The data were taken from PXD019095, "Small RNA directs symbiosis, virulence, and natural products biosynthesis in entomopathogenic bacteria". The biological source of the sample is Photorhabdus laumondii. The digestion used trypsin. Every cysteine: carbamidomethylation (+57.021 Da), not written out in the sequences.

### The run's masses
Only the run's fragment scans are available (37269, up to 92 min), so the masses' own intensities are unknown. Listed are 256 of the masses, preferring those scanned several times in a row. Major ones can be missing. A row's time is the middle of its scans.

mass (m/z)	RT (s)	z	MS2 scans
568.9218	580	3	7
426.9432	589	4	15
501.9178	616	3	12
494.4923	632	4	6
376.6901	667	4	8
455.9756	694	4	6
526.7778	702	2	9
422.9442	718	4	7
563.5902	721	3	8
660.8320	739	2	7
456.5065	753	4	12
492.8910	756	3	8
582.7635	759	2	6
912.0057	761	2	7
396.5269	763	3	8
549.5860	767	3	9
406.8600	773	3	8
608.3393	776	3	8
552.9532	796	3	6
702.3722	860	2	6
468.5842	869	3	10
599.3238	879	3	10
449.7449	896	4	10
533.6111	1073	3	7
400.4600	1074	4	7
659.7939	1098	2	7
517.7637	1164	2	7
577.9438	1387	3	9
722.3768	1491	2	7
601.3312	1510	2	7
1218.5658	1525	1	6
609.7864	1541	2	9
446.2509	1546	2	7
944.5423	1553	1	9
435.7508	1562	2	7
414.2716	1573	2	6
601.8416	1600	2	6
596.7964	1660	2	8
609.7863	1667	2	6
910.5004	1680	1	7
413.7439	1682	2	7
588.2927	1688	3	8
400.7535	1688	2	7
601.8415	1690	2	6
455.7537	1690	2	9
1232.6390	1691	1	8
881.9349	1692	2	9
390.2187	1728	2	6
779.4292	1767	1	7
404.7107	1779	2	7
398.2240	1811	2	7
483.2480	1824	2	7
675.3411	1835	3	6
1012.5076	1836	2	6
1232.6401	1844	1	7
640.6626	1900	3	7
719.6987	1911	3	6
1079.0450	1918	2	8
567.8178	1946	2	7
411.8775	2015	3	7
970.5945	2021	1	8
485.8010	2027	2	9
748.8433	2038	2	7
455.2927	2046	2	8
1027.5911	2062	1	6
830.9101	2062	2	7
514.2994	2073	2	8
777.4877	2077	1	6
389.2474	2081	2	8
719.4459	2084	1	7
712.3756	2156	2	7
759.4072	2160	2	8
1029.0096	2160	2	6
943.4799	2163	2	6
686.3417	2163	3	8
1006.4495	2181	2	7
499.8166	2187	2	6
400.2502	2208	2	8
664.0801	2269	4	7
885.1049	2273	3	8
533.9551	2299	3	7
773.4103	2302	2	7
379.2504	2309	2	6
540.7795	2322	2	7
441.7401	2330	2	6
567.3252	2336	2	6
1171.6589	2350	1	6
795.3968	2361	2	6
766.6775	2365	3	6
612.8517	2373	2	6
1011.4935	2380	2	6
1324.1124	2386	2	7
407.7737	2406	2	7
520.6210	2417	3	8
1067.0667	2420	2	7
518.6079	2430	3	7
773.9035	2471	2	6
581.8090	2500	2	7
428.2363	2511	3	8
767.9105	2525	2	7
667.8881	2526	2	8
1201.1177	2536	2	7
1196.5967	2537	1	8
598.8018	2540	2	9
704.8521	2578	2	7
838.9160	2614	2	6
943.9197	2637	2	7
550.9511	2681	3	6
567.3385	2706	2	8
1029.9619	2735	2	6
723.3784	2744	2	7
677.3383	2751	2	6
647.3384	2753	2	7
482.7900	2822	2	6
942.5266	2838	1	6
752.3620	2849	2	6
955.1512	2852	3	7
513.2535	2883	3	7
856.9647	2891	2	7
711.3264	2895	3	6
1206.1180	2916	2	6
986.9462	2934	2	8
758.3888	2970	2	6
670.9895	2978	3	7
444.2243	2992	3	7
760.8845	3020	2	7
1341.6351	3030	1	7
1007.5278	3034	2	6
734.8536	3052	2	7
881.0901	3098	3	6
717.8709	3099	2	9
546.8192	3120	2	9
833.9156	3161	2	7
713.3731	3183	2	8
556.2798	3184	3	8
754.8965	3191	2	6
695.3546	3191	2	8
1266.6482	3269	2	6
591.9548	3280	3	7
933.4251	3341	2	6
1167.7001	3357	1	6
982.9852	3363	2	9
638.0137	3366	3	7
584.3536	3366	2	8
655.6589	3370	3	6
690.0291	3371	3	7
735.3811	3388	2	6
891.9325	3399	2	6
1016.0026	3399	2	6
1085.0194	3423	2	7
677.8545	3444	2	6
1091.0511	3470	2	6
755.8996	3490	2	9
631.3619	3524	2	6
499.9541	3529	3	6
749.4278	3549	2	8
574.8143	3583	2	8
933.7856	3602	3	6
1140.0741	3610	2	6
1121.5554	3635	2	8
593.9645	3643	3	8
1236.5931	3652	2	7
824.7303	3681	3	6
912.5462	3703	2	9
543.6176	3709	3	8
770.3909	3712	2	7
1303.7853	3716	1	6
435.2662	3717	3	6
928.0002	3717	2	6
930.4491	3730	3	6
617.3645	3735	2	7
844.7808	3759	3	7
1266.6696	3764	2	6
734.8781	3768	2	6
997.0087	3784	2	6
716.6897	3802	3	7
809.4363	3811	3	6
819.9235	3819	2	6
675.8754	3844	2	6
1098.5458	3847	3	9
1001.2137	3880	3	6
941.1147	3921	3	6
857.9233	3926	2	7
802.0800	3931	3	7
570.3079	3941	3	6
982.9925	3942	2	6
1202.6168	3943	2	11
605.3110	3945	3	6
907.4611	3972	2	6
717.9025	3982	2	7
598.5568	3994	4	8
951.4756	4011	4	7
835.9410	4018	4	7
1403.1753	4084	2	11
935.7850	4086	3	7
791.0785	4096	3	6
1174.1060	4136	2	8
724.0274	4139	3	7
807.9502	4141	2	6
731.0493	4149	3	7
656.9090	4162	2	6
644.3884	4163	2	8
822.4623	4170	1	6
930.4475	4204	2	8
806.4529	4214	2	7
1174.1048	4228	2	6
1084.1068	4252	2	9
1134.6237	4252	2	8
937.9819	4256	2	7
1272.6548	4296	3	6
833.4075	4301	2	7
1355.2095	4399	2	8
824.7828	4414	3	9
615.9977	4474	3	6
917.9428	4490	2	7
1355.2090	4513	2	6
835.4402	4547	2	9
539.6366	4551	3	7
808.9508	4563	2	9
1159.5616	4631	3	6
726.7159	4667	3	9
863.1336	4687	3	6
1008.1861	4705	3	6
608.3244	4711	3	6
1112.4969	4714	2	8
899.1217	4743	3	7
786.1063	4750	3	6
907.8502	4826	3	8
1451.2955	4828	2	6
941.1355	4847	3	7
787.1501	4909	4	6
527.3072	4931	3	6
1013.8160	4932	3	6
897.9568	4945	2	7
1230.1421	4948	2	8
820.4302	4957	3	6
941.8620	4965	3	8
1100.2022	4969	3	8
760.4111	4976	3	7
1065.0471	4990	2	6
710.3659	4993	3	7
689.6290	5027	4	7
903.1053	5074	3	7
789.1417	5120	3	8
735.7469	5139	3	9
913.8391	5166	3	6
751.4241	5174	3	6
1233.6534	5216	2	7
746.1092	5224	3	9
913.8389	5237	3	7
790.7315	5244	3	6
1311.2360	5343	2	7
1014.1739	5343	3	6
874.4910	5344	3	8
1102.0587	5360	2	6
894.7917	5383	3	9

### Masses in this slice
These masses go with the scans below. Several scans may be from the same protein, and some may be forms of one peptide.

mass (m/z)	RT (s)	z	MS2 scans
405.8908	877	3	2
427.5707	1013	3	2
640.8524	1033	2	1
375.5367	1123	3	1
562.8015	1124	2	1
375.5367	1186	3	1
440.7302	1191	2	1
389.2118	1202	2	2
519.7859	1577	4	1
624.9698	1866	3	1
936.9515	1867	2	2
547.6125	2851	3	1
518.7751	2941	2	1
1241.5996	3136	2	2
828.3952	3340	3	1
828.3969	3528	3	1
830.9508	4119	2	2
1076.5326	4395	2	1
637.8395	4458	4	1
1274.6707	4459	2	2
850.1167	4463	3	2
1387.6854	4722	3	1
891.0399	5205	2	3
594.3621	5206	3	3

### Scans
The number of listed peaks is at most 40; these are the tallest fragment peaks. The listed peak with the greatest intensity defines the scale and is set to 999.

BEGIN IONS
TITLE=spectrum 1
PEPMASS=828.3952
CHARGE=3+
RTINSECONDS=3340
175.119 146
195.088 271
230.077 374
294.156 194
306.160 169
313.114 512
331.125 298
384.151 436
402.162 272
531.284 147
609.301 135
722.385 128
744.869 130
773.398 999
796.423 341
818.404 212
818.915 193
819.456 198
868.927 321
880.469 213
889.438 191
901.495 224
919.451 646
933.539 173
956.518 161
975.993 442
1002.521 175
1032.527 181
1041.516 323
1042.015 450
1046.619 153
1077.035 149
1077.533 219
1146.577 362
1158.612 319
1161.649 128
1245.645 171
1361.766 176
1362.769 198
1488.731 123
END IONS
Fragment annotation: 175.12: y1 +R; 306.16: y2 +M; 773.40: y6; 901.50: y7 +K; 1032.53: y8 +M; 1146.58: y9 +N; 1245.65: y10 +V; 1488.73: y12 +NE; 744.87: y12^2+; 818.40: y13^2+ +F; 868.93: y14^2+ +T; 919.45: y15^2+ +T; 975.99: y16^2+ +L; 1041.52: y17^2+ +M; 1077.04: y18^2+ +A; 230.08: b2 +N(deam)N; 331.13: b3 +T; 402.16: b4 +A; 313.11: b3-18; 384.15: b4-18; 818.92: y13^2+ iso1; 1042.02: y17^2+ iso1; 1077.53: y18^2+ iso1
Candidate sequences:
* N(deam)NTAMLTTFNEVNMKPIQEMR | fair, 65%
* NN(deam)TAMLTTFNEVNMKPIQEMR | speculative, 30%
The site of the modification is ambiguous.

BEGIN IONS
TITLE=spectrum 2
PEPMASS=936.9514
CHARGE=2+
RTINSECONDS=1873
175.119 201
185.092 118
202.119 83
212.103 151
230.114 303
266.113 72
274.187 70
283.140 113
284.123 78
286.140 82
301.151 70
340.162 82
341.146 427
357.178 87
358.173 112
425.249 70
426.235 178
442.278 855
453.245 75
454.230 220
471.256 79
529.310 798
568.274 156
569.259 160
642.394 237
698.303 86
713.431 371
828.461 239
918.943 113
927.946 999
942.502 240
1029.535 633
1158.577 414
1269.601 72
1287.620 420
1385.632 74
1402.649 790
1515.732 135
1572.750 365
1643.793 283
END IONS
Fragment annotation: 175.12: y1 +R; 274.19: y2 +V; 442.28: y4 +PA; 529.31: y5 +S; 642.39: y6 +L; 713.43: y7 +A; 828.46: y8 +D; 942.50: y9 +N; 1029.54: y10 +S; 1158.58: y11 +E; 1287.62: y12 +E; 1402.65: y13 +D; 1515.73: y14 +L; 1572.75: y15 +G; 1643.79: y16 +A; 230.11: b2 +QT; 301.15: b3 +A; 358.17: b4 +G; 471.26: b5 +L; 425.25: y4-17; 1269.60: y12-18; 1385.63: y13-17; 212.10: b2-18; 283.14: b3-18; 284.12: b3-17; 340.16: b4-18; 341.15: b4-17; 453.25: b5-18; 454.23: b5-17; 568.27: b6-18; 569.26: b6-17; 698.30: b7-17; 202.12: a2; 927.95: precursor-18^2+; 185.09: int. SP; 286.14: int. GLD; 357.18: int. AGLD
Candidate sequences:
* QTAGLDEESNDALSPAVR | firm, 99%

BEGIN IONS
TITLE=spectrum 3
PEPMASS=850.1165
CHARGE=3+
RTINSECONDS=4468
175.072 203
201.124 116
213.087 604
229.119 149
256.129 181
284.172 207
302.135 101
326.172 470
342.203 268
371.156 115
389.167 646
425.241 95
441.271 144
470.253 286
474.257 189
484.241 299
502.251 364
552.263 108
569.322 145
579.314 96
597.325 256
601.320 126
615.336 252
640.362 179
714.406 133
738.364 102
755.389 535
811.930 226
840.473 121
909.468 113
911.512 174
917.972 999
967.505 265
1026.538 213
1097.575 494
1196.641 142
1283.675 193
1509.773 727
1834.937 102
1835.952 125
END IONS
Fragment annotation: 284.17: y2 +HK; 470.25: y3 +W; 569.32: y4 +V; 640.36: y5 +A; 840.47: y7 +TV; 911.51: y8 +A; 1026.54: y9 +D; 1097.58: y10 +A; 1196.64: y11 +V; 1283.68: y12 +S; 1509.77: y14 +PE; 755.39: y14^2+; 811.93: y15^2+ +L; 1834.94: y17 +PD; 917.97: y17^2+; 967.51: y18^2+ +V; 175.07: b2 +SS; 389.17: b4 +VD; 502.25: b5 +I; 615.34: b6 +L; 714.41: b7 +V; 256.13: b3-18; 371.16: b4-18; 484.24: b5-18; 597.33: b6-18; 474.26: a5; 201.12: int. TV; 213.09: int. PD; 229.12: int. DI; 302.14: int. SVD; 326.17: int. PDL; 342.20: int. DIL; 425.24: int. LVPD; 441.27: int. VDIL; 552.26: int. PDLPE; 1835.95: y17 iso1
Candidate sequences:
* SSVDILVPDLPESVADATVAVWHK | firm, 99%

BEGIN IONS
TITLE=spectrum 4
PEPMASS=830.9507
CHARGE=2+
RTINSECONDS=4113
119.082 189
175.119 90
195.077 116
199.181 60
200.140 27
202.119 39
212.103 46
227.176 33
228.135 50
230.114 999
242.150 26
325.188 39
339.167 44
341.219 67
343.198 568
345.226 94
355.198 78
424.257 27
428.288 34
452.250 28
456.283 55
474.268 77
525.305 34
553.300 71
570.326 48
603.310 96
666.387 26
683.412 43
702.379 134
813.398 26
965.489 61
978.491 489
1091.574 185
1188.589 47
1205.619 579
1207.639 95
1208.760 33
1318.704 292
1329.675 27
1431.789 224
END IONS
Fragment annotation: 175.12: y1 +R; 345.23: y3 +GI; 474.27: y4 +E; 603.31: y5 +E; 702.38: y6 +V; 978.49: y8 +FE; 1091.57: y9 +L; 1205.62: y10 +N; 1318.70: y11 +I; 1431.79: y12 +L; 230.11: b2 +TQ; 343.20: b3 +L; 456.28: b4 +I; 570.33: b5 +N; 683.41: b6 +L; 1188.59: y10-17; 212.10: b2-18; 325.19: b3-18; 553.30: b5-17; 666.39: b6-17; 202.12: a2; 428.29: a4; 199.18: int. LI-28; 200.14: int. IN-28; 227.18: int. LI; 228.14: int. IN; 242.15: int. QL; 341.22: int. LIN
Candidate sequences:
* TQLINLFEVEEGIR | firm, 99%

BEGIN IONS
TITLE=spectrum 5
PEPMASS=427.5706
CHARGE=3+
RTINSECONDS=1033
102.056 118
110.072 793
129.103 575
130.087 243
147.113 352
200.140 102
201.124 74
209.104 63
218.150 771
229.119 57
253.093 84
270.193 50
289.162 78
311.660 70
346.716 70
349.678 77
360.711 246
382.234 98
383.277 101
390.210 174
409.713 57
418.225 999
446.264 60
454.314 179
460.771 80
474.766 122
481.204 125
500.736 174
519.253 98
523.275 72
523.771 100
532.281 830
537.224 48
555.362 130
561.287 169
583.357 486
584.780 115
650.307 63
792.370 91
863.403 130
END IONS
Fragment annotation: 147.11: y1 +K; 218.15: y2 +A; 446.26: y4 +LD; 561.29: y5 +D; 349.68: y6^2+ +H; 270.19: b2 +RL; 383.28: b3 +I; 454.31: b4 +A; 583.36: b5 +E; 360.71: b6^2+ +H; 418.23: b7^2+ +D; 474.77: b8^2+ +L; 532.28: b9^2+ +D; 129.10: y1-18; 130.09: y1-17; 200.14: y2-18; 201.12: y2-17; 409.71: b7-17^2+; 523.28: b9-18^2+; 523.77: b9-17^2+; 555.36: a5; 229.12: int. DL; 253.09: int. HD; 481.20: int. HDLD; 102.06: imm. E; 110.07: imm. H
Candidate sequences:
* RLIAEHDLDAK | firm, 99%
Probably co-isolated: LPAHACIETGGR [z=3] - 289.16: y3; 390.21: y4; 519.25: y5; 650.31: b6; 792.37: y7; 863.40: y8

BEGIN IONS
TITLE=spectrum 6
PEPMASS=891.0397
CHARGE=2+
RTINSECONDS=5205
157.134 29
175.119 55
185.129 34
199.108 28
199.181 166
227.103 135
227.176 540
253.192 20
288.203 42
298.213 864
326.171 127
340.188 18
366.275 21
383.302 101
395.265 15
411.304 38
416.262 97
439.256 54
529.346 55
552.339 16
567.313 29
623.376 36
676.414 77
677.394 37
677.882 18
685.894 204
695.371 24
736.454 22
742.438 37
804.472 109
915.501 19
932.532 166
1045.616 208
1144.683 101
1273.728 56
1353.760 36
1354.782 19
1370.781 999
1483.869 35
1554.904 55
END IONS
Fragment annotation: 175.12: y1 +R; 288.20: y2 +L; 416.26: y3 +Q; 529.35: y4 +I; 676.41: y5 +F; 804.47: y6 +Q; 932.53: y7 +Q; 1045.62: y8 +L; 1144.68: y9 +V; 1273.73: y10 +E; 1370.78: y11 +P; 685.89: y11^2+; 1483.87: y12 +L; 742.44: y12^2+; 1554.90: y13 +A; 227.18: b2 +LL; 298.21: b3 +A; 736.45: b7; 915.50: y7-17; 1353.76: y11-17; 199.18: a2; 157.13: int. LA-28; 185.13: int. LA; 199.11: int. PE-28; 227.10: int. PE; 326.17: int. PEV; 340.19: int. LPE; 395.27: int. LALP; 439.26: int. LPEV; 567.31: int. PEVLQ; 695.37: int. PEVLQQ; 1354.78: y11-17 iso1
Candidate sequences:
* LLALPEVLQQFIQLR | firm, 99%

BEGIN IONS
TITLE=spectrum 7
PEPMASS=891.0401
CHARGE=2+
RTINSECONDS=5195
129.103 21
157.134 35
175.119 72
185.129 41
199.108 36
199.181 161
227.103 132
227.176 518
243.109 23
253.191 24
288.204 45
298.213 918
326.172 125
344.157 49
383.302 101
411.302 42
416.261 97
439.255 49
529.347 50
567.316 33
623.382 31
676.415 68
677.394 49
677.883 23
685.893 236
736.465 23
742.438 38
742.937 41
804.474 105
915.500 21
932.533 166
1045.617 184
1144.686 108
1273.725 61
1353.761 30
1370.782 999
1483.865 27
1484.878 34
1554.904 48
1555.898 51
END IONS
Same precursor as scan 6 and at about the same time. Recurring here: scan 6's y8, y9, y10, y11, y11^2+, y12, y12^2+ and y13.
Fragment annotation: 175.12: y1 +R; 288.20: y2 +L; 416.26: y3 +Q; 529.35: y4 +I; 676.42: y5 +F; 804.47: y6 +Q; 932.53: y7 +Q; 1045.62: y8 +L; 1144.69: y9 +V; 1273.73: y10 +E; 1370.78: y11 +P; 685.89: y11^2+; 1483.87: y12 +L; 742.44: y12^2+; 1554.90: y13 +A; 227.18: b2 +LL; 298.21: b3 +A; 736.47: b7; 915.50: y7-17; 1353.76: y11-17; 199.18: a2; 157.13: int. LA-28; 185.13: int. LA; 199.11: int. PE-28; 227.10: int. PE; 326.17: int. PEV; 439.26: int. LPEV; 567.32: int. PEVLQ; 742.94: y12^2+ iso1; 1484.88: y12 iso1; 1555.90: y13 iso1
Candidate sequences:
* LLALPEVLQQFIQLR | firm, 99%

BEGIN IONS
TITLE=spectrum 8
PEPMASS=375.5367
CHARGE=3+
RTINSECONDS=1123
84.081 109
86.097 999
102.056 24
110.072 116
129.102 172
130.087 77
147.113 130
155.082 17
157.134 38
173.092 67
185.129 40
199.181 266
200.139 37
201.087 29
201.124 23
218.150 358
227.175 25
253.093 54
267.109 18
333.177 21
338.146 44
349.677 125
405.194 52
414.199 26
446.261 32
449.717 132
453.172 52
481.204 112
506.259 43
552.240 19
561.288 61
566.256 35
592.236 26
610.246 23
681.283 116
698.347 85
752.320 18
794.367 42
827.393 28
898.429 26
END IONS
Relative to scan 5, the neutral mass is about 156.10 Da lighter. The peaks in common include that scan's y1, y2, y4, y5 and y6^2+. Moved by the same mass: that scan's b3 to 227.18 (b2 here).
Fragment annotation: 147.11: y1 +K; 218.15: y2 +A; 333.18: y3 +D; 446.26: y4 +L; 561.29: y5 +D; 698.35: y6 +H; 349.68: y6^2+; 827.39: y7 +E; 414.20: y7^2+; 898.43: y8 +A; 449.72: y8^2+; 506.26: y9^2+ +I; 227.18: b2 +LI; 129.10: y1-18; 130.09: y1-17; 200.14: y2-18; 201.12: y2-17; 405.19: y7-18^2+; 199.18: a2; 157.13: int. IA-28; 173.09: int. AE-28; 185.13: int. IA; 201.09: int. AE; 253.09: int. HD; 267.11: int. EH; 338.15: int. AEH; 453.17: int. AEHD; 481.20: int. HDLD; 84.08: imm. K-17; 86.10: imm. L/I; 102.06: imm. E; 110.07: imm. H
Candidate sequences:
* LIAEHDLDAK | firm, 99%

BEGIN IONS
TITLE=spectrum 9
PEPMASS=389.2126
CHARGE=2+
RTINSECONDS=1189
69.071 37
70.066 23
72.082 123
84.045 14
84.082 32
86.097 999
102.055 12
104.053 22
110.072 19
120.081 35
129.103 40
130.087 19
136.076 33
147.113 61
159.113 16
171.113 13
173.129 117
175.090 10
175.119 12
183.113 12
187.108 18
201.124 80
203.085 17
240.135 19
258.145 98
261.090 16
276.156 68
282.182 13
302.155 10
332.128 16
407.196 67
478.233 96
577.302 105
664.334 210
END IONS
Fragment annotation: 147.11: y1 +K; 276.16: y2 +E; 407.20: y3 +M; 478.23: y4 +A; 577.30: y5 +V; 664.33: y6 +S; 201.12: b2 +IS; 129.10: y1-18; 130.09: y1-17; 258.15: y2-18; 183.11: b2-18; 282.18: b3-18; 173.13: a2; 159.11: int. SV-28; 171.11: int. VA; 175.09: int. AM-28; 187.11: int. SV; 203.09: int. AM; 261.09: int. ME; 302.16: int. VAM; 332.13: int. AME; 72.08: imm. V; 84.05: imm. E-18; 84.08: imm. K-17; 86.10: imm. L/I; 102.06: imm. E; 104.05: imm. M
Candidate sequences:
* ISVAMEK | firm, 99%

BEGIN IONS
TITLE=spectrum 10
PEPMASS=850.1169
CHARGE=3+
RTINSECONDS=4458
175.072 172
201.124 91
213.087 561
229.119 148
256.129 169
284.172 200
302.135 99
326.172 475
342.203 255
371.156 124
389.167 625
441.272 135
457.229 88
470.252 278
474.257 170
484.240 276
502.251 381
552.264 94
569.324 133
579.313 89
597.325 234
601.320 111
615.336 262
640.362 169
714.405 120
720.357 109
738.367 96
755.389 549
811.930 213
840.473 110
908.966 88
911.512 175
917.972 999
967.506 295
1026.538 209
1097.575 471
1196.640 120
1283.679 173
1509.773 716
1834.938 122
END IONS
Same precursor as scan 3 and at about the same time. The peaks in common include scan 3's y11, y12, y14, y14^2+, y15^2+, y17, y17^2+ and y18^2+.
Fragment annotation: 284.17: y2 +HK; 470.25: y3 +W; 569.32: y4 +V; 640.36: y5 +A; 840.47: y7 +TV; 911.51: y8 +A; 1026.54: y9 +D; 1097.58: y10 +A; 1196.64: y11 +V; 1283.68: y12 +S; 1509.77: y14 +PE; 755.39: y14^2+; 811.93: y15^2+ +L; 1834.94: y17 +PD; 917.97: y17^2+; 967.51: y18^2+ +V; 175.07: b2 +SS; 389.17: b4 +VD; 502.25: b5 +I; 615.34: b6 +L; 714.41: b7 +V; 908.97: y17-18^2+; 256.13: b3-18; 371.16: b4-18; 484.24: b5-18; 597.33: b6-18; 474.26: a5; 201.12: int. TV; 213.09: int. PD; 229.12: int. DI; 302.14: int. SVD; 326.17: int. PDL; 342.20: int. DIL; 441.27: int. VDIL; 552.26: int. PDLPE
Candidate sequences:
* SSVDILVPDLPESVADATVAVWHK | firm, 99%

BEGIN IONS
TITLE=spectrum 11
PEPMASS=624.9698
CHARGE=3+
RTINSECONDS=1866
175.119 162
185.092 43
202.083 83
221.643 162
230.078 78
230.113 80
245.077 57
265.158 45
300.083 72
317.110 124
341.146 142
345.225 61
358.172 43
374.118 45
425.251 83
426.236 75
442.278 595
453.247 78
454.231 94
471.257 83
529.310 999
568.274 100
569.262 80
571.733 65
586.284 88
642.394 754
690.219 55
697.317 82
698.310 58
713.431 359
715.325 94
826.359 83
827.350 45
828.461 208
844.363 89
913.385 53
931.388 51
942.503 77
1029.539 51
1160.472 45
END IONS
The same neutral mass as scan 2, at another charge and at about the same time. Recurring here: scan 2's y1, y4, y5, y6, y7, y8, y9 and y10.
Fragment annotation: 175.12: y1 +R; 345.23: y3 +AV; 442.28: y4 +P; 221.64: y4^2+; 529.31: y5 +S; 265.16: y5^2+; 642.39: y6 +L; 713.43: y7 +A; 828.46: y8 +D; 942.50: y9 +N; 1029.54: y10 +S; 230.11: b2 +QT; 358.17: b4 +AG; 471.26: b5 +L; 586.28: b6 +D; 715.33: b7 +E; 844.36: b8 +E; 1160.47: b11 +SND; 425.25: y4-17; 341.15: b4-17; 453.25: b5-18; 454.23: b5-17; 568.27: b6-18; 569.26: b6-17; 697.32: b7-18; 826.36: b8-18; 827.35: b8-17; 913.39: b9-18; 185.09: int. SP; 202.08: int. SN; 230.08: int. ND; 245.08: int. DE; 317.11: int. SND; 374.12: int. DEE; 698.31: b7-18 iso1
Candidate sequences:
* QTAGLDEESNDALSPAVR | firm, 99%

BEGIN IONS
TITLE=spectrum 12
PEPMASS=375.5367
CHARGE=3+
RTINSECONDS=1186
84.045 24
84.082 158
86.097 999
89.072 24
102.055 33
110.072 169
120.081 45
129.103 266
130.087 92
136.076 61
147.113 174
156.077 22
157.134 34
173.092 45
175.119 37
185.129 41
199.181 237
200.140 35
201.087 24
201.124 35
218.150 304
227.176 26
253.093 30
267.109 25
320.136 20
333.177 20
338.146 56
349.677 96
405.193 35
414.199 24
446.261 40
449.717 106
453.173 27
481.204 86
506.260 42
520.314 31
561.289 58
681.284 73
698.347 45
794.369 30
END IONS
The same precursor as scan 8. Recurring here: scan 8's y3, y4, y5, y6, y6^2+, y7^2+, y8^2+ and y9^2+.
Fragment annotation: 147.11: y1 +K; 218.15: y2 +A; 333.18: y3 +D; 446.26: y4 +L; 561.29: y5 +D; 698.35: y6 +H; 349.68: y6^2+; 414.20: y7^2+ +E; 449.72: y8^2+ +A; 506.26: y9^2+ +I; 227.18: b2 +LI; 129.10: y1-18; 130.09: y1-17; 200.14: y2-18; 201.12: y2-17; 405.19: y7-18^2+; 199.18: a2; 157.13: int. IA-28; 173.09: int. AE-28; 185.13: int. IA; 201.09: int. AE; 253.09: int. HD; 267.11: int. EH; 320.14: int. AEH-18; 338.15: int. AEH; 453.17: int. AEHD; 481.20: int. HDLD; 84.05: imm. E-18; 84.08: imm. K-17; 86.10: imm. L/I; 102.06: imm. E; 110.07: imm. H
Candidate sequences:
* LIAEHDLDAK | firm, 99%

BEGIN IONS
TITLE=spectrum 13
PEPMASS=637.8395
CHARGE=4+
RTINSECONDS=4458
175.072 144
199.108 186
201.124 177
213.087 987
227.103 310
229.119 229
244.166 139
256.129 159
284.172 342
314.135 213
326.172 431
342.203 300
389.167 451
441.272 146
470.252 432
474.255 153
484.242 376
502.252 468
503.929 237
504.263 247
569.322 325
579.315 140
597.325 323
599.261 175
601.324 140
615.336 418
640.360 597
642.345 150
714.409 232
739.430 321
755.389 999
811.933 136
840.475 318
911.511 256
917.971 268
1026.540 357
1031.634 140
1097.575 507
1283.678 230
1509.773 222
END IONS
The same neutral mass as scan 10, in a different charge state and at about the same time. Shared peaks include that scan's y8, y9, y10, y12, y14, y14^2+, y15^2+ and y17^2+.
Fragment annotation: 284.17: y2 +HK; 470.25: y3 +W; 569.32: y4 +V; 640.36: y5 +A; 739.43: y6 +V; 840.48: y7 +T; 911.51: y8 +A; 1026.54: y9 +D; 1097.58: y10 +A; 1283.68: y12 +SV; 642.35: y12^2+; 1509.77: y14 +PE; 755.39: y14^2+; 503.93: y14^3+; 811.93: y15^2+ +L; 917.97: y17^2+ +PD; 175.07: b2 +SS; 389.17: b4 +VD; 502.25: b5 +I; 615.34: b6 +L; 714.41: b7 +V; 256.13: b3-18; 484.24: b5-18; 597.33: b6-18; 474.26: a5; 199.11: int. PE-28; 201.12: int. TV; 213.09: int. PD; 227.10: int. PE; 229.12: int. DI; 314.14: int. PES; 326.17: int. PDL; 342.20: int. DIL; 441.27: int. VDIL; 599.26: int. PESVAD; 504.26: y14^3+ iso1
Candidate sequences:
* SSVDILVPDLPESVADATVAVWHK | firm, 99%

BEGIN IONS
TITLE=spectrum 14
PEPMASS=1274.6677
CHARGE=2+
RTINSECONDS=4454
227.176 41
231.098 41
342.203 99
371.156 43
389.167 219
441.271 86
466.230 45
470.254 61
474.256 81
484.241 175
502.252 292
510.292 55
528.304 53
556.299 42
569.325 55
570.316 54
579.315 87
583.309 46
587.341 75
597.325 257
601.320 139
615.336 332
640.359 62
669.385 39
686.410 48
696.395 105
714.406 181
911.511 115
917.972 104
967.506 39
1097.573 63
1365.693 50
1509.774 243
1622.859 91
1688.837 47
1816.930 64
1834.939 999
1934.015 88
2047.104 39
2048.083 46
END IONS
Same neutral mass as scan 3, in a different charge state and at about the same time. Recurring here: that scan's y4, y5, y8, y10, y14, y17, y17^2+ and y18^2+.
Fragment annotation: 470.25: y3 +WHK; 569.33: y4 +V; 640.36: y5 +A; 911.51: y8 +ATV; 1097.57: y10 +AD; 1509.77: y14; 1622.86: y15 +L; 1834.94: y17 +PD; 917.97: y17^2+; 1934.02: y18 +V; 967.51: y18^2+; 2047.10: y19 +L; 389.17: b4; 502.25: b5 +I; 615.34: b6 +L; 714.41: b7 +V; 1816.93: y17-18; 371.16: b4-18; 484.24: b5-18; 597.33: b6-18; 696.40: b7-18; 474.26: a5; 587.34: a6; 686.41: a7; 227.18: int. IL; 342.20: int. DIL; 441.27: int. VDIL; 2048.08: y19 iso1
Candidate sequences:
* SSVDILVPDLPESVADATVAVWHK | good, 90%

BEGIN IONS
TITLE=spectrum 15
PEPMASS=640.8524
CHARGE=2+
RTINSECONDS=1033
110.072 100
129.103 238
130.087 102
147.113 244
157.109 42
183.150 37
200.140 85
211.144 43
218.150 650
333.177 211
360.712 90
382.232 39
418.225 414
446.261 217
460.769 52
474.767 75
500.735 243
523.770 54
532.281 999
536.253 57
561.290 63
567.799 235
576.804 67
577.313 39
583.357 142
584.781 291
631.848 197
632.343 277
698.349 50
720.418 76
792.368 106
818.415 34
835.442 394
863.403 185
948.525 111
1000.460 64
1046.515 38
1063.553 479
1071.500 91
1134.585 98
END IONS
The same neutral mass as scan 5, at another charge and at about the same time. The peaks in common include scan 5's b6^2+, b7^2+, b8^2+, b9^2+, y1, y2, y4 and y5.
Fragment annotation: 147.11: y1 +K; 218.15: y2 +A; 333.18: y3 +D; 446.26: y4 +L; 561.29: y5 +D; 698.35: y6 +H; 583.36: b5; 720.42: b6 +H; 360.71: b6^2+; 835.44: b7 +D; 418.23: b7^2+; 948.53: b8 +L; 474.77: b8^2+; 1063.55: b9 +D; 532.28: b9^2+; 1134.59: b10 +A; 567.80: b10^2+; 129.10: y1-18; 130.09: y1-17; 200.14: y2-18; 818.42: b7-17; 523.77: b9-17^2+; 631.85: precursor-18^2+; 632.34: precursor-17^2+; 110.07: imm. H
Candidate sequences:
* RLIAEHDLDAK | firm, 99%
Probably co-isolated: LPAHACIETGGR [z=2] - 211.14: b2; 792.37: y7; 863.40: y8; 1000.46: y9; 1071.50: y10

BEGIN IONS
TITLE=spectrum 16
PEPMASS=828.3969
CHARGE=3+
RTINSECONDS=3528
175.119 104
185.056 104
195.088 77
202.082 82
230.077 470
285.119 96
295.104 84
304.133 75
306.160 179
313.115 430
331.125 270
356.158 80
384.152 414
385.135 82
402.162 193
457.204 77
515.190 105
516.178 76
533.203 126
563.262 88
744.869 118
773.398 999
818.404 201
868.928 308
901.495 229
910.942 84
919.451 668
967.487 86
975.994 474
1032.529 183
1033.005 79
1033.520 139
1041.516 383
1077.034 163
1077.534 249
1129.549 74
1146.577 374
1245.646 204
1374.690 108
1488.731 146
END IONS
Fragment annotation: 175.12: y1 +R; 306.16: y2 +M; 563.26: y4 +QE; 773.40: y6 +PI; 901.50: y7 +K; 1032.53: y8 +M; 1146.58: y9 +N; 1245.65: y10 +V; 1374.69: y11 +E; 1488.73: y12 +N; 744.87: y12^2+; 818.40: y13^2+ +F; 868.93: y14^2+ +T; 919.45: y15^2+ +T; 975.99: y16^2+ +L; 1041.52: y17^2+ +M; 1077.03: y18^2+ +A; 230.08: b2 +NN(deam); 331.13: b3 +T; 402.16: b4 +A; 533.20: b5 +M; 1129.55: y9-17; 910.94: y15-17^2+; 967.49: y16-17^2+; 1033.01: y17-17^2+; 313.12: b3-18; 384.15: b4-18; 385.14: b4-17; 515.19: b5-18; 516.18: b5-17; 202.08: a2; 304.13: int. TAM; 457.20: int. NEVN; 1033.52: y17-17^2+ iso1; 1077.53: y18^2+ iso1
Candidate sequences:
* NN(deam)TAMLTTFNEVNMKPIQEMR | tentative, 50%
* N(deam)NTAMLTTFNEVNMKPIQEMR | tentative, 50%
The site of the modification is ambiguous.

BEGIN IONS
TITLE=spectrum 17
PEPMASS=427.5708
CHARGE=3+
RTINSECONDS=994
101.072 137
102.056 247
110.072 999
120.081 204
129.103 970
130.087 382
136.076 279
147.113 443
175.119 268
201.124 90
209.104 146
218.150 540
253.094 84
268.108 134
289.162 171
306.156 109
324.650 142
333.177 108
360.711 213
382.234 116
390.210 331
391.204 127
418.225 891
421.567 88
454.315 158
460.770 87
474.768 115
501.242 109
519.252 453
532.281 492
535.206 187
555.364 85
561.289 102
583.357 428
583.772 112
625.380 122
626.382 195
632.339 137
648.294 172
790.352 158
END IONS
Same neutral mass as scan 15, at another charge. Recurring here: that scan's b6^2+, b7^2+, b8^2+, b9^2+, y1, y2, y3 and y5.
Fragment annotation: 147.11: y1 +K; 218.15: y2 +A; 333.18: y3 +D; 561.29: y5 +DL; 454.32: b4; 583.36: b5 +E; 360.71: b6^2+ +H; 418.23: b7^2+ +D; 474.77: b8^2+ +L; 532.28: b9^2+ +D; 129.10: y1-18; 130.09: y1-17; 201.12: y2-17; 555.36: a5; 421.57: precursor-18^3+; 253.09: int. HD; 102.06: imm. E; 110.07: imm. H
Candidate sequences:
* RLIAEHDLDAK | firm, 99%
Probably co-isolated: LPAHACIETGGR [z=3] - 175.12: y1; 289.16: y3; 390.21: y4; 519.25: y5; 632.34: y6

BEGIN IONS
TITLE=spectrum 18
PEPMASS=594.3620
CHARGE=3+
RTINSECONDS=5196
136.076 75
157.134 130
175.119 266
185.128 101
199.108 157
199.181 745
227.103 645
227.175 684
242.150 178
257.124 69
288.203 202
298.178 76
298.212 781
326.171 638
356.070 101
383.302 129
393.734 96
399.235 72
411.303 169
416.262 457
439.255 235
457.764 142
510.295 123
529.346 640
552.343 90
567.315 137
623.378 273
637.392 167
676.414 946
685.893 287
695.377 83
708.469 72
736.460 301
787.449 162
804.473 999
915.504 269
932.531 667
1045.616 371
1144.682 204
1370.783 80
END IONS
Same neutral mass as scan 6, at another charge and at about the same time. The peaks in common include that scan's y4, y5, y6, y7, y8, y9, y11 and y11^2+.
Fragment annotation: 175.12: y1 +R; 288.20: y2 +L; 416.26: y3 +Q; 529.35: y4 +I; 676.41: y5 +F; 804.47: y6 +Q; 932.53: y7 +Q; 1045.62: y8 +L; 1144.68: y9 +V; 1370.78: y11 +PE; 685.89: y11^2+; 227.18: b2 +LL; 298.21: b3 +A; 637.39: b6 +LPE; 736.46: b7 +V; 399.24: y3-17; 787.45: y6-17; 915.50: y7-17; 199.18: a2; 708.47: a7; 157.13: int. LA-28; 185.13: int. LA; 199.11: int. PE-28; 227.10: int. PE; 242.15: int. LQ; 257.12: int. QQ; 326.17: int. PEV; 439.26: int. LPEV; 567.32: int. PEVLQ; 695.38: int. PEVLQQ
Candidate sequences:
* LLALPEVLQQFIQLR | firm, 99%

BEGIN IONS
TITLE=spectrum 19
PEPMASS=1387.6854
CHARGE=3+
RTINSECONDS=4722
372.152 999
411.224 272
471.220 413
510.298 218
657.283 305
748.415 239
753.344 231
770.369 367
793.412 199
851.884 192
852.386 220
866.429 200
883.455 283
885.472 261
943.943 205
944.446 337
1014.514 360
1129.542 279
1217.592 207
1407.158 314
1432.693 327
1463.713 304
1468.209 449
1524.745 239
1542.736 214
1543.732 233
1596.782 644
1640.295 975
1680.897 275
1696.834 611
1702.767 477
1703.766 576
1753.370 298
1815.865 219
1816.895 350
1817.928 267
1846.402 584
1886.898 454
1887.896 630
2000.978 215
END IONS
Fragment annotation: 748.42: y6; 885.47: y7 +H; 1014.51: y8 +E; 1129.54: y9 +D; 1542.74: y13; 1702.77: y14 +C; 851.88: y14^2+; 1815.87: y15 +I; 1886.90: y16 +A; 943.94: y16^2+; 372.15: b3 +NEQ; 471.22: b4 +V; 657.28: b6 +GE; 770.37: b7 +L; 883.46: b8 +L; 753.34: b7-17; 866.43: b8-17; 852.39: y14^2+ iso1; 944.45: y16^2+ iso1; 1543.73: y13 iso1; 1703.77: y14 iso1; 1816.90: y15 iso1; 1817.93: y15 iso2; 1887.90: y16 iso1
Candidate sequences:
* NEQVGELLSGSLASETLANTFIAICGEQVDEHAQNFIR | good, 90%

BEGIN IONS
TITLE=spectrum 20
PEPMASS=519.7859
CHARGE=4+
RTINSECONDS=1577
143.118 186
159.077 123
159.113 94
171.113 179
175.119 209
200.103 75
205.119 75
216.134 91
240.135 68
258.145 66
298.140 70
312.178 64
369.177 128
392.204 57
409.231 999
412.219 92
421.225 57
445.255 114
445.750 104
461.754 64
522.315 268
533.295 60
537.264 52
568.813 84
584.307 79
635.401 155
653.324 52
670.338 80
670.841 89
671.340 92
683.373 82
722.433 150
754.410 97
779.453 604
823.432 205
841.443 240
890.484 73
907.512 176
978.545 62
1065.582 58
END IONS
Fragment annotation: 175.12: y1 +R; 312.18: y2 +H; 409.23: y3 +P; 205.12: y3^2+; 522.32: y4 +L; 635.40: y5 +L; 722.43: y6 +S; 779.45: y7 +G; 907.51: y8 +Q; 978.55: y9 +A; 1065.58: y10 +S; 533.30: y10^2+; 568.81: y11^2+ +A; 171.11: b2 +VA; 258.15: b3 +S; 683.37: b7; 754.41: b8 +A; 841.44: b9 +S; 421.23: b9^2+; 392.20: y3-17; 890.48: y8-17; 445.26: y8-18^2+; 445.75: y8-17^2+; 240.14: b3-18; 823.43: b9-18; 412.22: b9-18^2+; 461.75: b10-18^2+; 143.12: a2; 159.08: int. AS; 200.10: int. AQ; 216.13: int. SK; 298.14: int. PAE; 369.18: int. PAEA
Candidate sequences:
* VASKPAEASVASAQGSLLPHR | firm, 99%

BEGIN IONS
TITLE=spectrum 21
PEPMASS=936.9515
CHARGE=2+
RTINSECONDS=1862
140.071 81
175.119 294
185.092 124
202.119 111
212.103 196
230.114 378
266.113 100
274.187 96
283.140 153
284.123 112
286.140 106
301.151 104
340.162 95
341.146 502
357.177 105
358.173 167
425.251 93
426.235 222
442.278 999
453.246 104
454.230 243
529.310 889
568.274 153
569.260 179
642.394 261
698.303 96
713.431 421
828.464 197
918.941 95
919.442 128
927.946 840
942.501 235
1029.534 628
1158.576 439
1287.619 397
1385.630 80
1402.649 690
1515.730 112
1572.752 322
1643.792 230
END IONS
The same precursor as scan 2 and at about the same time. Shared peaks include scan 2's y9, y10, y11, y12, y13, y14, y15 and y16.
Fragment annotation: 175.12: y1 +R; 274.19: y2 +V; 442.28: y4 +PA; 529.31: y5 +S; 642.39: y6 +L; 713.43: y7 +A; 828.46: y8 +D; 942.50: y9 +N; 1029.53: y10 +S; 1158.58: y11 +E; 1287.62: y12 +E; 1402.65: y13 +D; 1515.73: y14 +L; 1572.75: y15 +G; 1643.79: y16 +A; 230.11: b2 +QT; 301.15: b3 +A; 358.17: b4 +G; 425.25: y4-17; 1385.63: y13-17; 212.10: b2-18; 283.14: b3-18; 284.12: b3-17; 340.16: b4-18; 341.15: b4-17; 453.25: b5-18; 454.23: b5-17; 568.27: b6-18; 569.26: b6-17; 698.30: b7-17; 202.12: a2; 927.95: precursor-18^2+; 185.09: int. SP; 286.14: int. GLD; 357.18: int. AGLD
Candidate sequences:
* QTAGLDEESNDALSPAVR | firm, 99%

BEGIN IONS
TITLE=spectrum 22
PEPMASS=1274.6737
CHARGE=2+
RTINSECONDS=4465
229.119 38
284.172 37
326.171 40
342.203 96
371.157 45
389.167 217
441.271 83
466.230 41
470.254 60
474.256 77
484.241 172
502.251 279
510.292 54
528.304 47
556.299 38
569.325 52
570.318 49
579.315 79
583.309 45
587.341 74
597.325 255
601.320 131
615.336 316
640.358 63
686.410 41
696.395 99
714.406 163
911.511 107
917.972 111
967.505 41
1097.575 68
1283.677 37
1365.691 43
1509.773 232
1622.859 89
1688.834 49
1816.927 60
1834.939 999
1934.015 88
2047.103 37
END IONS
Same neutral mass as scan 13, in a different charge state and at about the same time. Recurring here: scan 13's y3, y4, y5, y8, y10, y12, y14 and y17^2+.
Fragment annotation: 284.17: y2 +HK; 470.25: y3 +W; 569.33: y4 +V; 640.36: y5 +A; 911.51: y8 +ATV; 1097.58: y10 +AD; 1283.68: y12 +SV; 1509.77: y14 +PE; 1622.86: y15 +L; 1834.94: y17 +PD; 917.97: y17^2+; 1934.02: y18 +V; 967.51: y18^2+; 2047.10: y19 +L; 389.17: b4; 502.25: b5 +I; 615.34: b6 +L; 714.41: b7 +V; 1816.93: y17-18; 371.16: b4-18; 484.24: b5-18; 597.33: b6-18; 696.40: b7-18; 474.26: a5; 587.34: a6; 686.41: a7; 229.12: int. DI; 326.17: int. PDL; 342.20: int. DIL; 441.27: int. VDIL
Candidate sequences:
* SSVDILVPDLPESVADATVAVWHK | firm, 99%

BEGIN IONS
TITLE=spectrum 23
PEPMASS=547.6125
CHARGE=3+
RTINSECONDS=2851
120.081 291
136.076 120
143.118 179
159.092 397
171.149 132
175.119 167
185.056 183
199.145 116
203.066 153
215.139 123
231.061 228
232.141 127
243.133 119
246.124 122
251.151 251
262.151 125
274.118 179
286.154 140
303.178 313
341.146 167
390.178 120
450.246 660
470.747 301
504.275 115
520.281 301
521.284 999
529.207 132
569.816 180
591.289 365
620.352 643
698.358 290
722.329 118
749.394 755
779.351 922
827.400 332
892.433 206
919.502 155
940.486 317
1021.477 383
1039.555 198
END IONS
Fragment annotation: 175.12: y1 +R; 232.14: y2 +G; 303.18: y3 +A; 450.25: y4 +F; 521.28: y5 +A; 620.35: y6 +V; 749.39: y7 +E; 919.50: y9 +GI; 251.15: b2 +HL; 591.29: b5 +PQD; 722.33: b6 +M; 779.35: b7 +G; 390.18: b7^2+; 892.43: b8 +I; 1021.48: b9 +E; 286.15: y3-17; 215.14: int. IE-28; 243.13: int. IE; 341.15: int. PQD; 529.21: int. PQDMG; 120.08: imm. F
Candidate sequences:
* HLPQDMGIEVAFAGR | firm, 99%
Probably co-isolated: DDSWVVLEGHIESR [z=3] - 231.06: b2; 262.15: y2; 504.28: y4; 698.36: y6; 827.40: y7; 940.49: y8; 1039.56: y9

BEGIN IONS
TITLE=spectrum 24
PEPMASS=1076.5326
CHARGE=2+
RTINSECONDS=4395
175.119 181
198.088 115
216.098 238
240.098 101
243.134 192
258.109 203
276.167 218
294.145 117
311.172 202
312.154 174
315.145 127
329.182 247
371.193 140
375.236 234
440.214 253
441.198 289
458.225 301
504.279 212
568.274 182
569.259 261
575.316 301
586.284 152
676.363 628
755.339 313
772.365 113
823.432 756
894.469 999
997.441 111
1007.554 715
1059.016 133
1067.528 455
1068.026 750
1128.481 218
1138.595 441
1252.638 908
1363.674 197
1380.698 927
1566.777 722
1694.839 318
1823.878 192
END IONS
Fragment annotation: 175.12: y1 +R; 276.17: y2 +T; 375.24: y3 +V; 504.28: y4 +E; 575.32: y5 +A; 676.36: y6 +T; 823.43: y7 +F; 894.47: y8 +A; 1007.55: y9 +L; 1138.60: y10 +M; 1252.64: y11 +N; 1380.70: y12 +Q; 1566.78: y13 +W; 1694.84: y14 +Q; 1823.88: y15 +E; 216.10: b2 +QS; 329.18: b3 +L; 458.23: b4 +E; 586.28: b5 +Q; 772.37: b6 +W; 1363.67: y12-17; 198.09: b2-18; 311.17: b3-18; 312.15: b3-17; 440.21: b4-18; 441.20: b4-17; 568.27: b5-18; 569.26: b5-17; 755.34: b6-17; 997.44: b8-17; 1128.48: b9-17; 1067.53: precursor-18^2+; 1068.03: precursor-17^2+; 240.10: int. EQ-18; 243.13: int. LE; 258.11: int. EQ; 315.15: int. QW; 371.19: int. LEQ
Candidate sequences:
* QSLEQWQNMLAFTAEVTR | firm, 99%

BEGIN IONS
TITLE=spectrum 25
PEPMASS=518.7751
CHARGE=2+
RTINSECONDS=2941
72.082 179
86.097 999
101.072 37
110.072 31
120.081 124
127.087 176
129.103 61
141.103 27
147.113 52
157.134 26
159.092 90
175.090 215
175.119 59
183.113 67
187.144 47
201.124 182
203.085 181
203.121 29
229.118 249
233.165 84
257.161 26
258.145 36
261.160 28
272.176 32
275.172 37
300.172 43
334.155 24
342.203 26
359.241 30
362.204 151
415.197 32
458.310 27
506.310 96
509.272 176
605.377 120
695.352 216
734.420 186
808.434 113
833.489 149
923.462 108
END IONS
Fragment annotation: 147.11: y1 +K; 275.17: y2 +Q; 362.20: y3 +S; 509.27: y4 +F; 695.35: y5 +W; 808.43: y6 +I; 923.46: y7 +D; 229.12: b2 +LD; 342.20: b3 +I; 129.10: y1-18; 257.16: y2-18; 258.15: y2-17; 201.12: a2; 272.18: int. IW-28; 300.17: int. IW; 334.16: int. WF; 415.20: int. DIW; 86.10: imm. L/I; 101.07: imm. Q; 120.08: imm. F; 159.09: imm. W
Candidate sequences:
* LDIWFSQK | firm, 99%
Probably co-isolated: AMVEVFLAR [z=2] - 175.12: y1; 203.09: b2; 359.24: y3; 506.31: y4; 605.38: y5; 734.42: y6; 833.49: y7

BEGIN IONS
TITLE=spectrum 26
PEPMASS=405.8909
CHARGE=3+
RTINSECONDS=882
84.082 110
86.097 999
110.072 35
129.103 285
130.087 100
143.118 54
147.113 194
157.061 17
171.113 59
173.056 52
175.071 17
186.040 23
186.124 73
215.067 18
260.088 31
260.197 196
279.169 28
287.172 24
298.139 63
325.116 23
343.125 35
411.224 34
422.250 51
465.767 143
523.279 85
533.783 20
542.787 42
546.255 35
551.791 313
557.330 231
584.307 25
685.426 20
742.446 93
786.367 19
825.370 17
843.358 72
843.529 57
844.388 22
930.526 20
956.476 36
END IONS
Fragment annotation: 147.11: y1 +K; 260.20: y2 +I; 557.33: y5 +PAE; 279.17: y5^2+; 685.43: y6 +K; 742.45: y7 +G; 422.25: y8^2+ +T; 930.53: y9 +S; 465.77: y9^2+; 523.28: y10^2+ +D; 551.79: y11^2+ +G; 171.11: b2 +LG; 956.48: b10; 129.10: y1-18; 130.09: y1-17; 542.79: y11-18^2+; 143.12: a2; 173.06: int. GD; 186.12: int. GK; 260.09: int. GDS; 287.17: int. TGK; 298.14: int. PAE; 411.22: int. PAEI; 84.08: imm. K-17; 86.10: imm. L/I
Candidate sequences:
* LGDSTGKPAEIK | firm, 99%

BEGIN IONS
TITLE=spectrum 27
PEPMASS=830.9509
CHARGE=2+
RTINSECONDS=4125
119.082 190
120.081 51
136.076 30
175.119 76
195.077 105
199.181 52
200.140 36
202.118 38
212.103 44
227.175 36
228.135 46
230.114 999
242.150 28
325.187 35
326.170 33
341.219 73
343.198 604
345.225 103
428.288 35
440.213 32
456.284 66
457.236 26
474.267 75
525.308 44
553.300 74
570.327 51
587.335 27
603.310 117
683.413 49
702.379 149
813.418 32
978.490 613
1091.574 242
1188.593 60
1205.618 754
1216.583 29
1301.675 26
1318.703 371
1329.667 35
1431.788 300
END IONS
The same precursor as scan 4 and at about the same time. Shared peaks include that scan's y4, y5, y6, y8, y9, y10, y11 and y12.
Fragment annotation: 175.12: y1 +R; 345.23: y3 +GI; 474.27: y4 +E; 603.31: y5 +E; 702.38: y6 +V; 978.49: y8 +FE; 1091.57: y9 +L; 1205.62: y10 +N; 1318.70: y11 +I; 1431.79: y12 +L; 230.11: b2 +TQ; 343.20: b3 +L; 456.28: b4 +I; 570.33: b5 +N; 683.41: b6 +L; 813.42: y7-18; 1188.59: y10-17; 1301.68: y11-17; 212.10: b2-18; 325.19: b3-18; 326.17: b3-17; 553.30: b5-17; 202.12: a2; 428.29: a4; 199.18: int. LI-28; 200.14: int. IN-28; 227.18: int. LI; 228.14: int. IN; 242.15: int. QL; 341.22: int. LIN; 120.08: imm. F
Candidate sequences:
* TQLINLFEVEEGIR | firm, 99%

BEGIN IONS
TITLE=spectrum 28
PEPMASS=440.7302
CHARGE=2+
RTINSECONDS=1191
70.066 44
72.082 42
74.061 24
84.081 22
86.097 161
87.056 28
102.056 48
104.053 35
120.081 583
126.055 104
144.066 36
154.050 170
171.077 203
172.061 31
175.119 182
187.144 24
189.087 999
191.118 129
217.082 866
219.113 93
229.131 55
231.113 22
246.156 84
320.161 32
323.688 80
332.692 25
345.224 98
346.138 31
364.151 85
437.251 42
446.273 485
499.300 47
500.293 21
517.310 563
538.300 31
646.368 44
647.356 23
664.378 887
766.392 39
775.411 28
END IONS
Fragment annotation: 175.12: y1 +R; 246.16: y2 +A; 345.22: y3 +V; 446.27: y4 +T; 517.31: y5 +A; 664.38: y6 +F; 332.69: y6^2+; 217.08: b2 +SE; 364.15: b3 +F; 229.13: y2-17; 499.30: y5-18; 646.37: y6-18; 647.36: y6-17; 323.69: y6-18^2+; 775.41: y7-18; 346.14: b3-18; 189.09: a2; 191.12: int. FA-28; 219.11: int. FA; 320.16: int. FAT; 72.08: imm. V; 74.06: imm. T; 102.06: imm. E; 120.08: imm. F
Candidate sequences:
* SEFATVAR | firm, 99%

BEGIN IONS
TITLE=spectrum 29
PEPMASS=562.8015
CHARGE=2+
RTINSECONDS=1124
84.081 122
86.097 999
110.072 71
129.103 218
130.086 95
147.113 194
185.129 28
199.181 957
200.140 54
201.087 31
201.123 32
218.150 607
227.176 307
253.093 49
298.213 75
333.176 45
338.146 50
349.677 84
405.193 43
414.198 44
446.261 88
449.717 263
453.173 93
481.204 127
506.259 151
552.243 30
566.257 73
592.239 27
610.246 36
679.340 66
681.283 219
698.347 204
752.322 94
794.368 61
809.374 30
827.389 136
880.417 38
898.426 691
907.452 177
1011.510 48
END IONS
The same neutral mass as scan 8, in a different charge state and at about the same time. The peaks in common include scan 8's y4, y6, y6^2+, y7, y7^2+, y8, y8^2+ and y9^2+.
Fragment annotation: 147.11: y1 +K; 218.15: y2 +A; 333.18: y3 +D; 446.26: y4 +L; 698.35: y6 +HD; 349.68: y6^2+; 827.39: y7 +E; 414.20: y7^2+; 898.43: y8 +A; 449.72: y8^2+; 1011.51: y9 +I; 506.26: y9^2+; 227.18: b2 +LI; 298.21: b3 +A; 679.34: b6 +EHD; 907.45: b8 +LD; 129.10: y1-18; 130.09: y1-17; 200.14: y2-18; 201.12: y2-17; 809.37: y7-18; 405.19: y7-18^2+; 880.42: y8-18; 199.18: a2; 185.13: int. IA; 201.09: int. AE; 253.09: int. HD; 338.15: int. AEH; 453.17: int. AEHD; 481.20: int. HDLD; 84.08: imm. K-17; 86.10: imm. L/I; 110.07: imm. H
Candidate sequences:
* LIAEHDLDAK | firm, 99%

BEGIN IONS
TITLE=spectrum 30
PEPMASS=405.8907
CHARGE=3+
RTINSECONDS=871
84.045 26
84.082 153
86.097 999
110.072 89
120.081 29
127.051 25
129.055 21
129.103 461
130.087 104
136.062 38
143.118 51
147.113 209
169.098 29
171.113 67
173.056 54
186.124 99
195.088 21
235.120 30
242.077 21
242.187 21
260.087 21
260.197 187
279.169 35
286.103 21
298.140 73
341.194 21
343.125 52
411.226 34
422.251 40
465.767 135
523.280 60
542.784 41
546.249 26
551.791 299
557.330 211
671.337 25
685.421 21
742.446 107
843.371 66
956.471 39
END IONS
The same precursor as scan 26 and at about the same time. Shared peaks include that scan's y5, y5^2+, y6, y7, y8^2+, y9^2+, y10^2+ and y11^2+.
Fragment annotation: 147.11: y1 +K; 260.20: y2 +I; 557.33: y5 +PAE; 279.17: y5^2+; 685.42: y6 +K; 742.45: y7 +G; 422.25: y8^2+ +T; 465.77: y9^2+ +S; 523.28: y10^2+ +D; 551.79: y11^2+ +G; 171.11: b2 +LG; 956.47: b10; 129.10: y1-18; 130.09: y1-17; 242.19: y2-18; 542.78: y11-18^2+; 143.12: a2; 169.10: int. PA; 173.06: int. GD; 186.12: int. GK; 242.08: int. GDS-18; 260.09: int. GDS; 298.14: int. PAE; 411.23: int. PAEI; 84.05: imm. E-18; 84.08: imm. K-17; 86.10: imm. L/I
Candidate sequences:
* LGDSTGKPAEIK | firm, 99%

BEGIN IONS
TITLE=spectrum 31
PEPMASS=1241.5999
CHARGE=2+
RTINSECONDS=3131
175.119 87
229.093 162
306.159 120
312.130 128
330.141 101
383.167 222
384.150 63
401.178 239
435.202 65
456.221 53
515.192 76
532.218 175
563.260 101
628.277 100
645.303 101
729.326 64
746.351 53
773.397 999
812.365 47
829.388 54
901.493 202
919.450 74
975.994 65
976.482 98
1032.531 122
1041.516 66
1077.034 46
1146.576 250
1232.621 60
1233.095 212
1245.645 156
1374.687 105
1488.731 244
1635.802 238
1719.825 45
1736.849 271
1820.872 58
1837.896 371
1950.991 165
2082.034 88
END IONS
Fragment annotation: 175.12: y1 +R; 306.16: y2 +M; 435.20: y3 +E; 563.26: y4 +Q; 773.40: y6 +PI; 901.49: y7 +K; 1032.53: y8 +M; 1146.58: y9 +N; 1245.65: y10 +V; 1374.69: y11 +E; 1488.73: y12 +N; 1635.80: y13 +F; 1736.85: y14 +T; 1837.90: y15 +T; 919.45: y15^2+; 1950.99: y16 +L; 975.99: y16^2+; 2082.03: y17 +M; 1041.52: y17^2+; 1077.03: y18^2+ +A; 229.09: b2 +NN; 330.14: b3 +T; 401.18: b4 +A; 532.22: b5 +M; 645.30: b6 +L; 746.35: b7 +T; 1719.83: y14-17; 1820.87: y15-17; 312.13: b3-18; 383.17: b4-18; 384.15: b4-17; 515.19: b5-17; 628.28: b6-17; 729.33: b7-17; 829.39: b8-18; 1233.10: precursor-17^2+; 976.48: y16^2+ iso1
Candidate sequences:
* NNTAMLTTFNEVNMKPIQEMR | firm, 99%

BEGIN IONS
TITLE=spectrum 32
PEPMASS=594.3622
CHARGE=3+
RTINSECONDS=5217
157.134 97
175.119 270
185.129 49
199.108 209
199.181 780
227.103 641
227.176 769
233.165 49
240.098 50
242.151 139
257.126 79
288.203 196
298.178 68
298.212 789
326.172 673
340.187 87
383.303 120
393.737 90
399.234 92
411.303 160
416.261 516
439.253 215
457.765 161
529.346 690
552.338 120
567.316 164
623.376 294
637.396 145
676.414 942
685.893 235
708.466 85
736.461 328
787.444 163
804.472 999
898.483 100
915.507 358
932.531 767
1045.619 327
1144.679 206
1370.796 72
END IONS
Same neutral mass as scan 6, at another charge and at about the same time. The peaks in common include that scan's y3, y4, y5, y6, y7, y8, y9 and y11^2+.
Fragment annotation: 175.12: y1 +R; 288.20: y2 +L; 416.26: y3 +Q; 529.35: y4 +I; 676.41: y5 +F; 804.47: y6 +Q; 932.53: y7 +Q; 1045.62: y8 +L; 1144.68: y9 +V; 685.89: y11^2+ +PE; 227.18: b2 +LL; 298.21: b3 +A; 637.40: b6 +LPE; 736.46: b7 +V; 399.23: y3-17; 787.44: y6-17; 915.51: y7-17; 199.18: a2; 708.47: a7; 157.13: int. LA-28; 185.13: int. LA; 199.11: int. PE-28; 227.10: int. PE; 242.15: int. LQ; 257.13: int. QQ; 326.17: int. PEV; 340.19: int. LPE; 439.25: int. LPEV; 567.32: int. PEVLQ
Candidate sequences:
* LLALPEVLQQFIQLR | firm, 99%

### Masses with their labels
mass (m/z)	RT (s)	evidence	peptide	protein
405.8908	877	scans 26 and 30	LGDSTGKPAEIK	odhB
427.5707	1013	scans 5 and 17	RLIAEHDLDAK	odhB
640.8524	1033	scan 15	RLIAEHDLDAK	odhB
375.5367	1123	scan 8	LIAEHDLDAK	odhB
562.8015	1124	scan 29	LIAEHDLDAK	odhB
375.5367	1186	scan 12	LIAEHDLDAK	odhB
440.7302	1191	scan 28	SEFATVAR	atpH
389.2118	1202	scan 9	ISVAMEK	atpH
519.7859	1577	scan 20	VASKPAEASVASAQGSLLPHR	odhB
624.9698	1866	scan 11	QTAGLDEESNDALSPAVR	odhB
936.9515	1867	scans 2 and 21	QTAGLDEESNDALSPAVR	odhB
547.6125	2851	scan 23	HLPQDMGIEVAFAGR	engB
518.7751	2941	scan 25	LDIWFSQK	engB
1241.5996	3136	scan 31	NNTAMLTTFNEVNMKPIQEMR	odhB
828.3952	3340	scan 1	N(deam)NTAMLTTFNEVNMKPIQEMR (site uncertain)	odhB
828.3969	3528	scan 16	NN(deam)TAMLTTFNEVNMKPIQEMR (site uncertain)	odhB
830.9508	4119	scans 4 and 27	TQLINLFEVEEGIR	engB
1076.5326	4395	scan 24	QSLEQWQNMLAFTAEVTR	atpH
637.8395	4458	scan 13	SSVDILVPDLPESVADATVAVWHK	odhB
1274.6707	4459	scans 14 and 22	SSVDILVPDLPESVADATVAVWHK	odhB
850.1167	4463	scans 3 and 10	SSVDILVPDLPESVADATVAVWHK	odhB
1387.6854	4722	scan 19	NEQVGELLSGSLASETLANTFIAICGEQVDEHAQNFIR	atpH
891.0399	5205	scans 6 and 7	LLALPEVLQQFIQLR	atpH
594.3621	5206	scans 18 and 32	LLALPEVLQQFIQLR	atpH

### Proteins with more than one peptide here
- Scans 1, 2, 3, 5, 8, 10, 11, 12, 13, 14, 15, 16, 17, 20, 21, 22, 26, 29, 30 and 31: 7 peptides of Dihydrolipoyllysine-residue succinyltransferase component of 2-oxoglutarate dehydrogenase complex (odhB, A0A6L9JJH7). These scans cover residues 2-25, 79-90, 101-129, 155-175 and 198-218 of its 406 residues.
- Scans 4, 23, 25 and 27: 3 peptides of Probable GTP-binding protein EngB (engB, Q7N9E9). These scans cover residues 22-36, 64-77 and 195-202 of its 210 residues.
- Scans 6, 7, 9, 18, 19, 24, 28 and 32: 5 peptides of ATP synthase subunit delta (atpH, Q7NA91). These scans cover residues 2-9, 23-78, 86-100 and 125-131 of its 177 residues.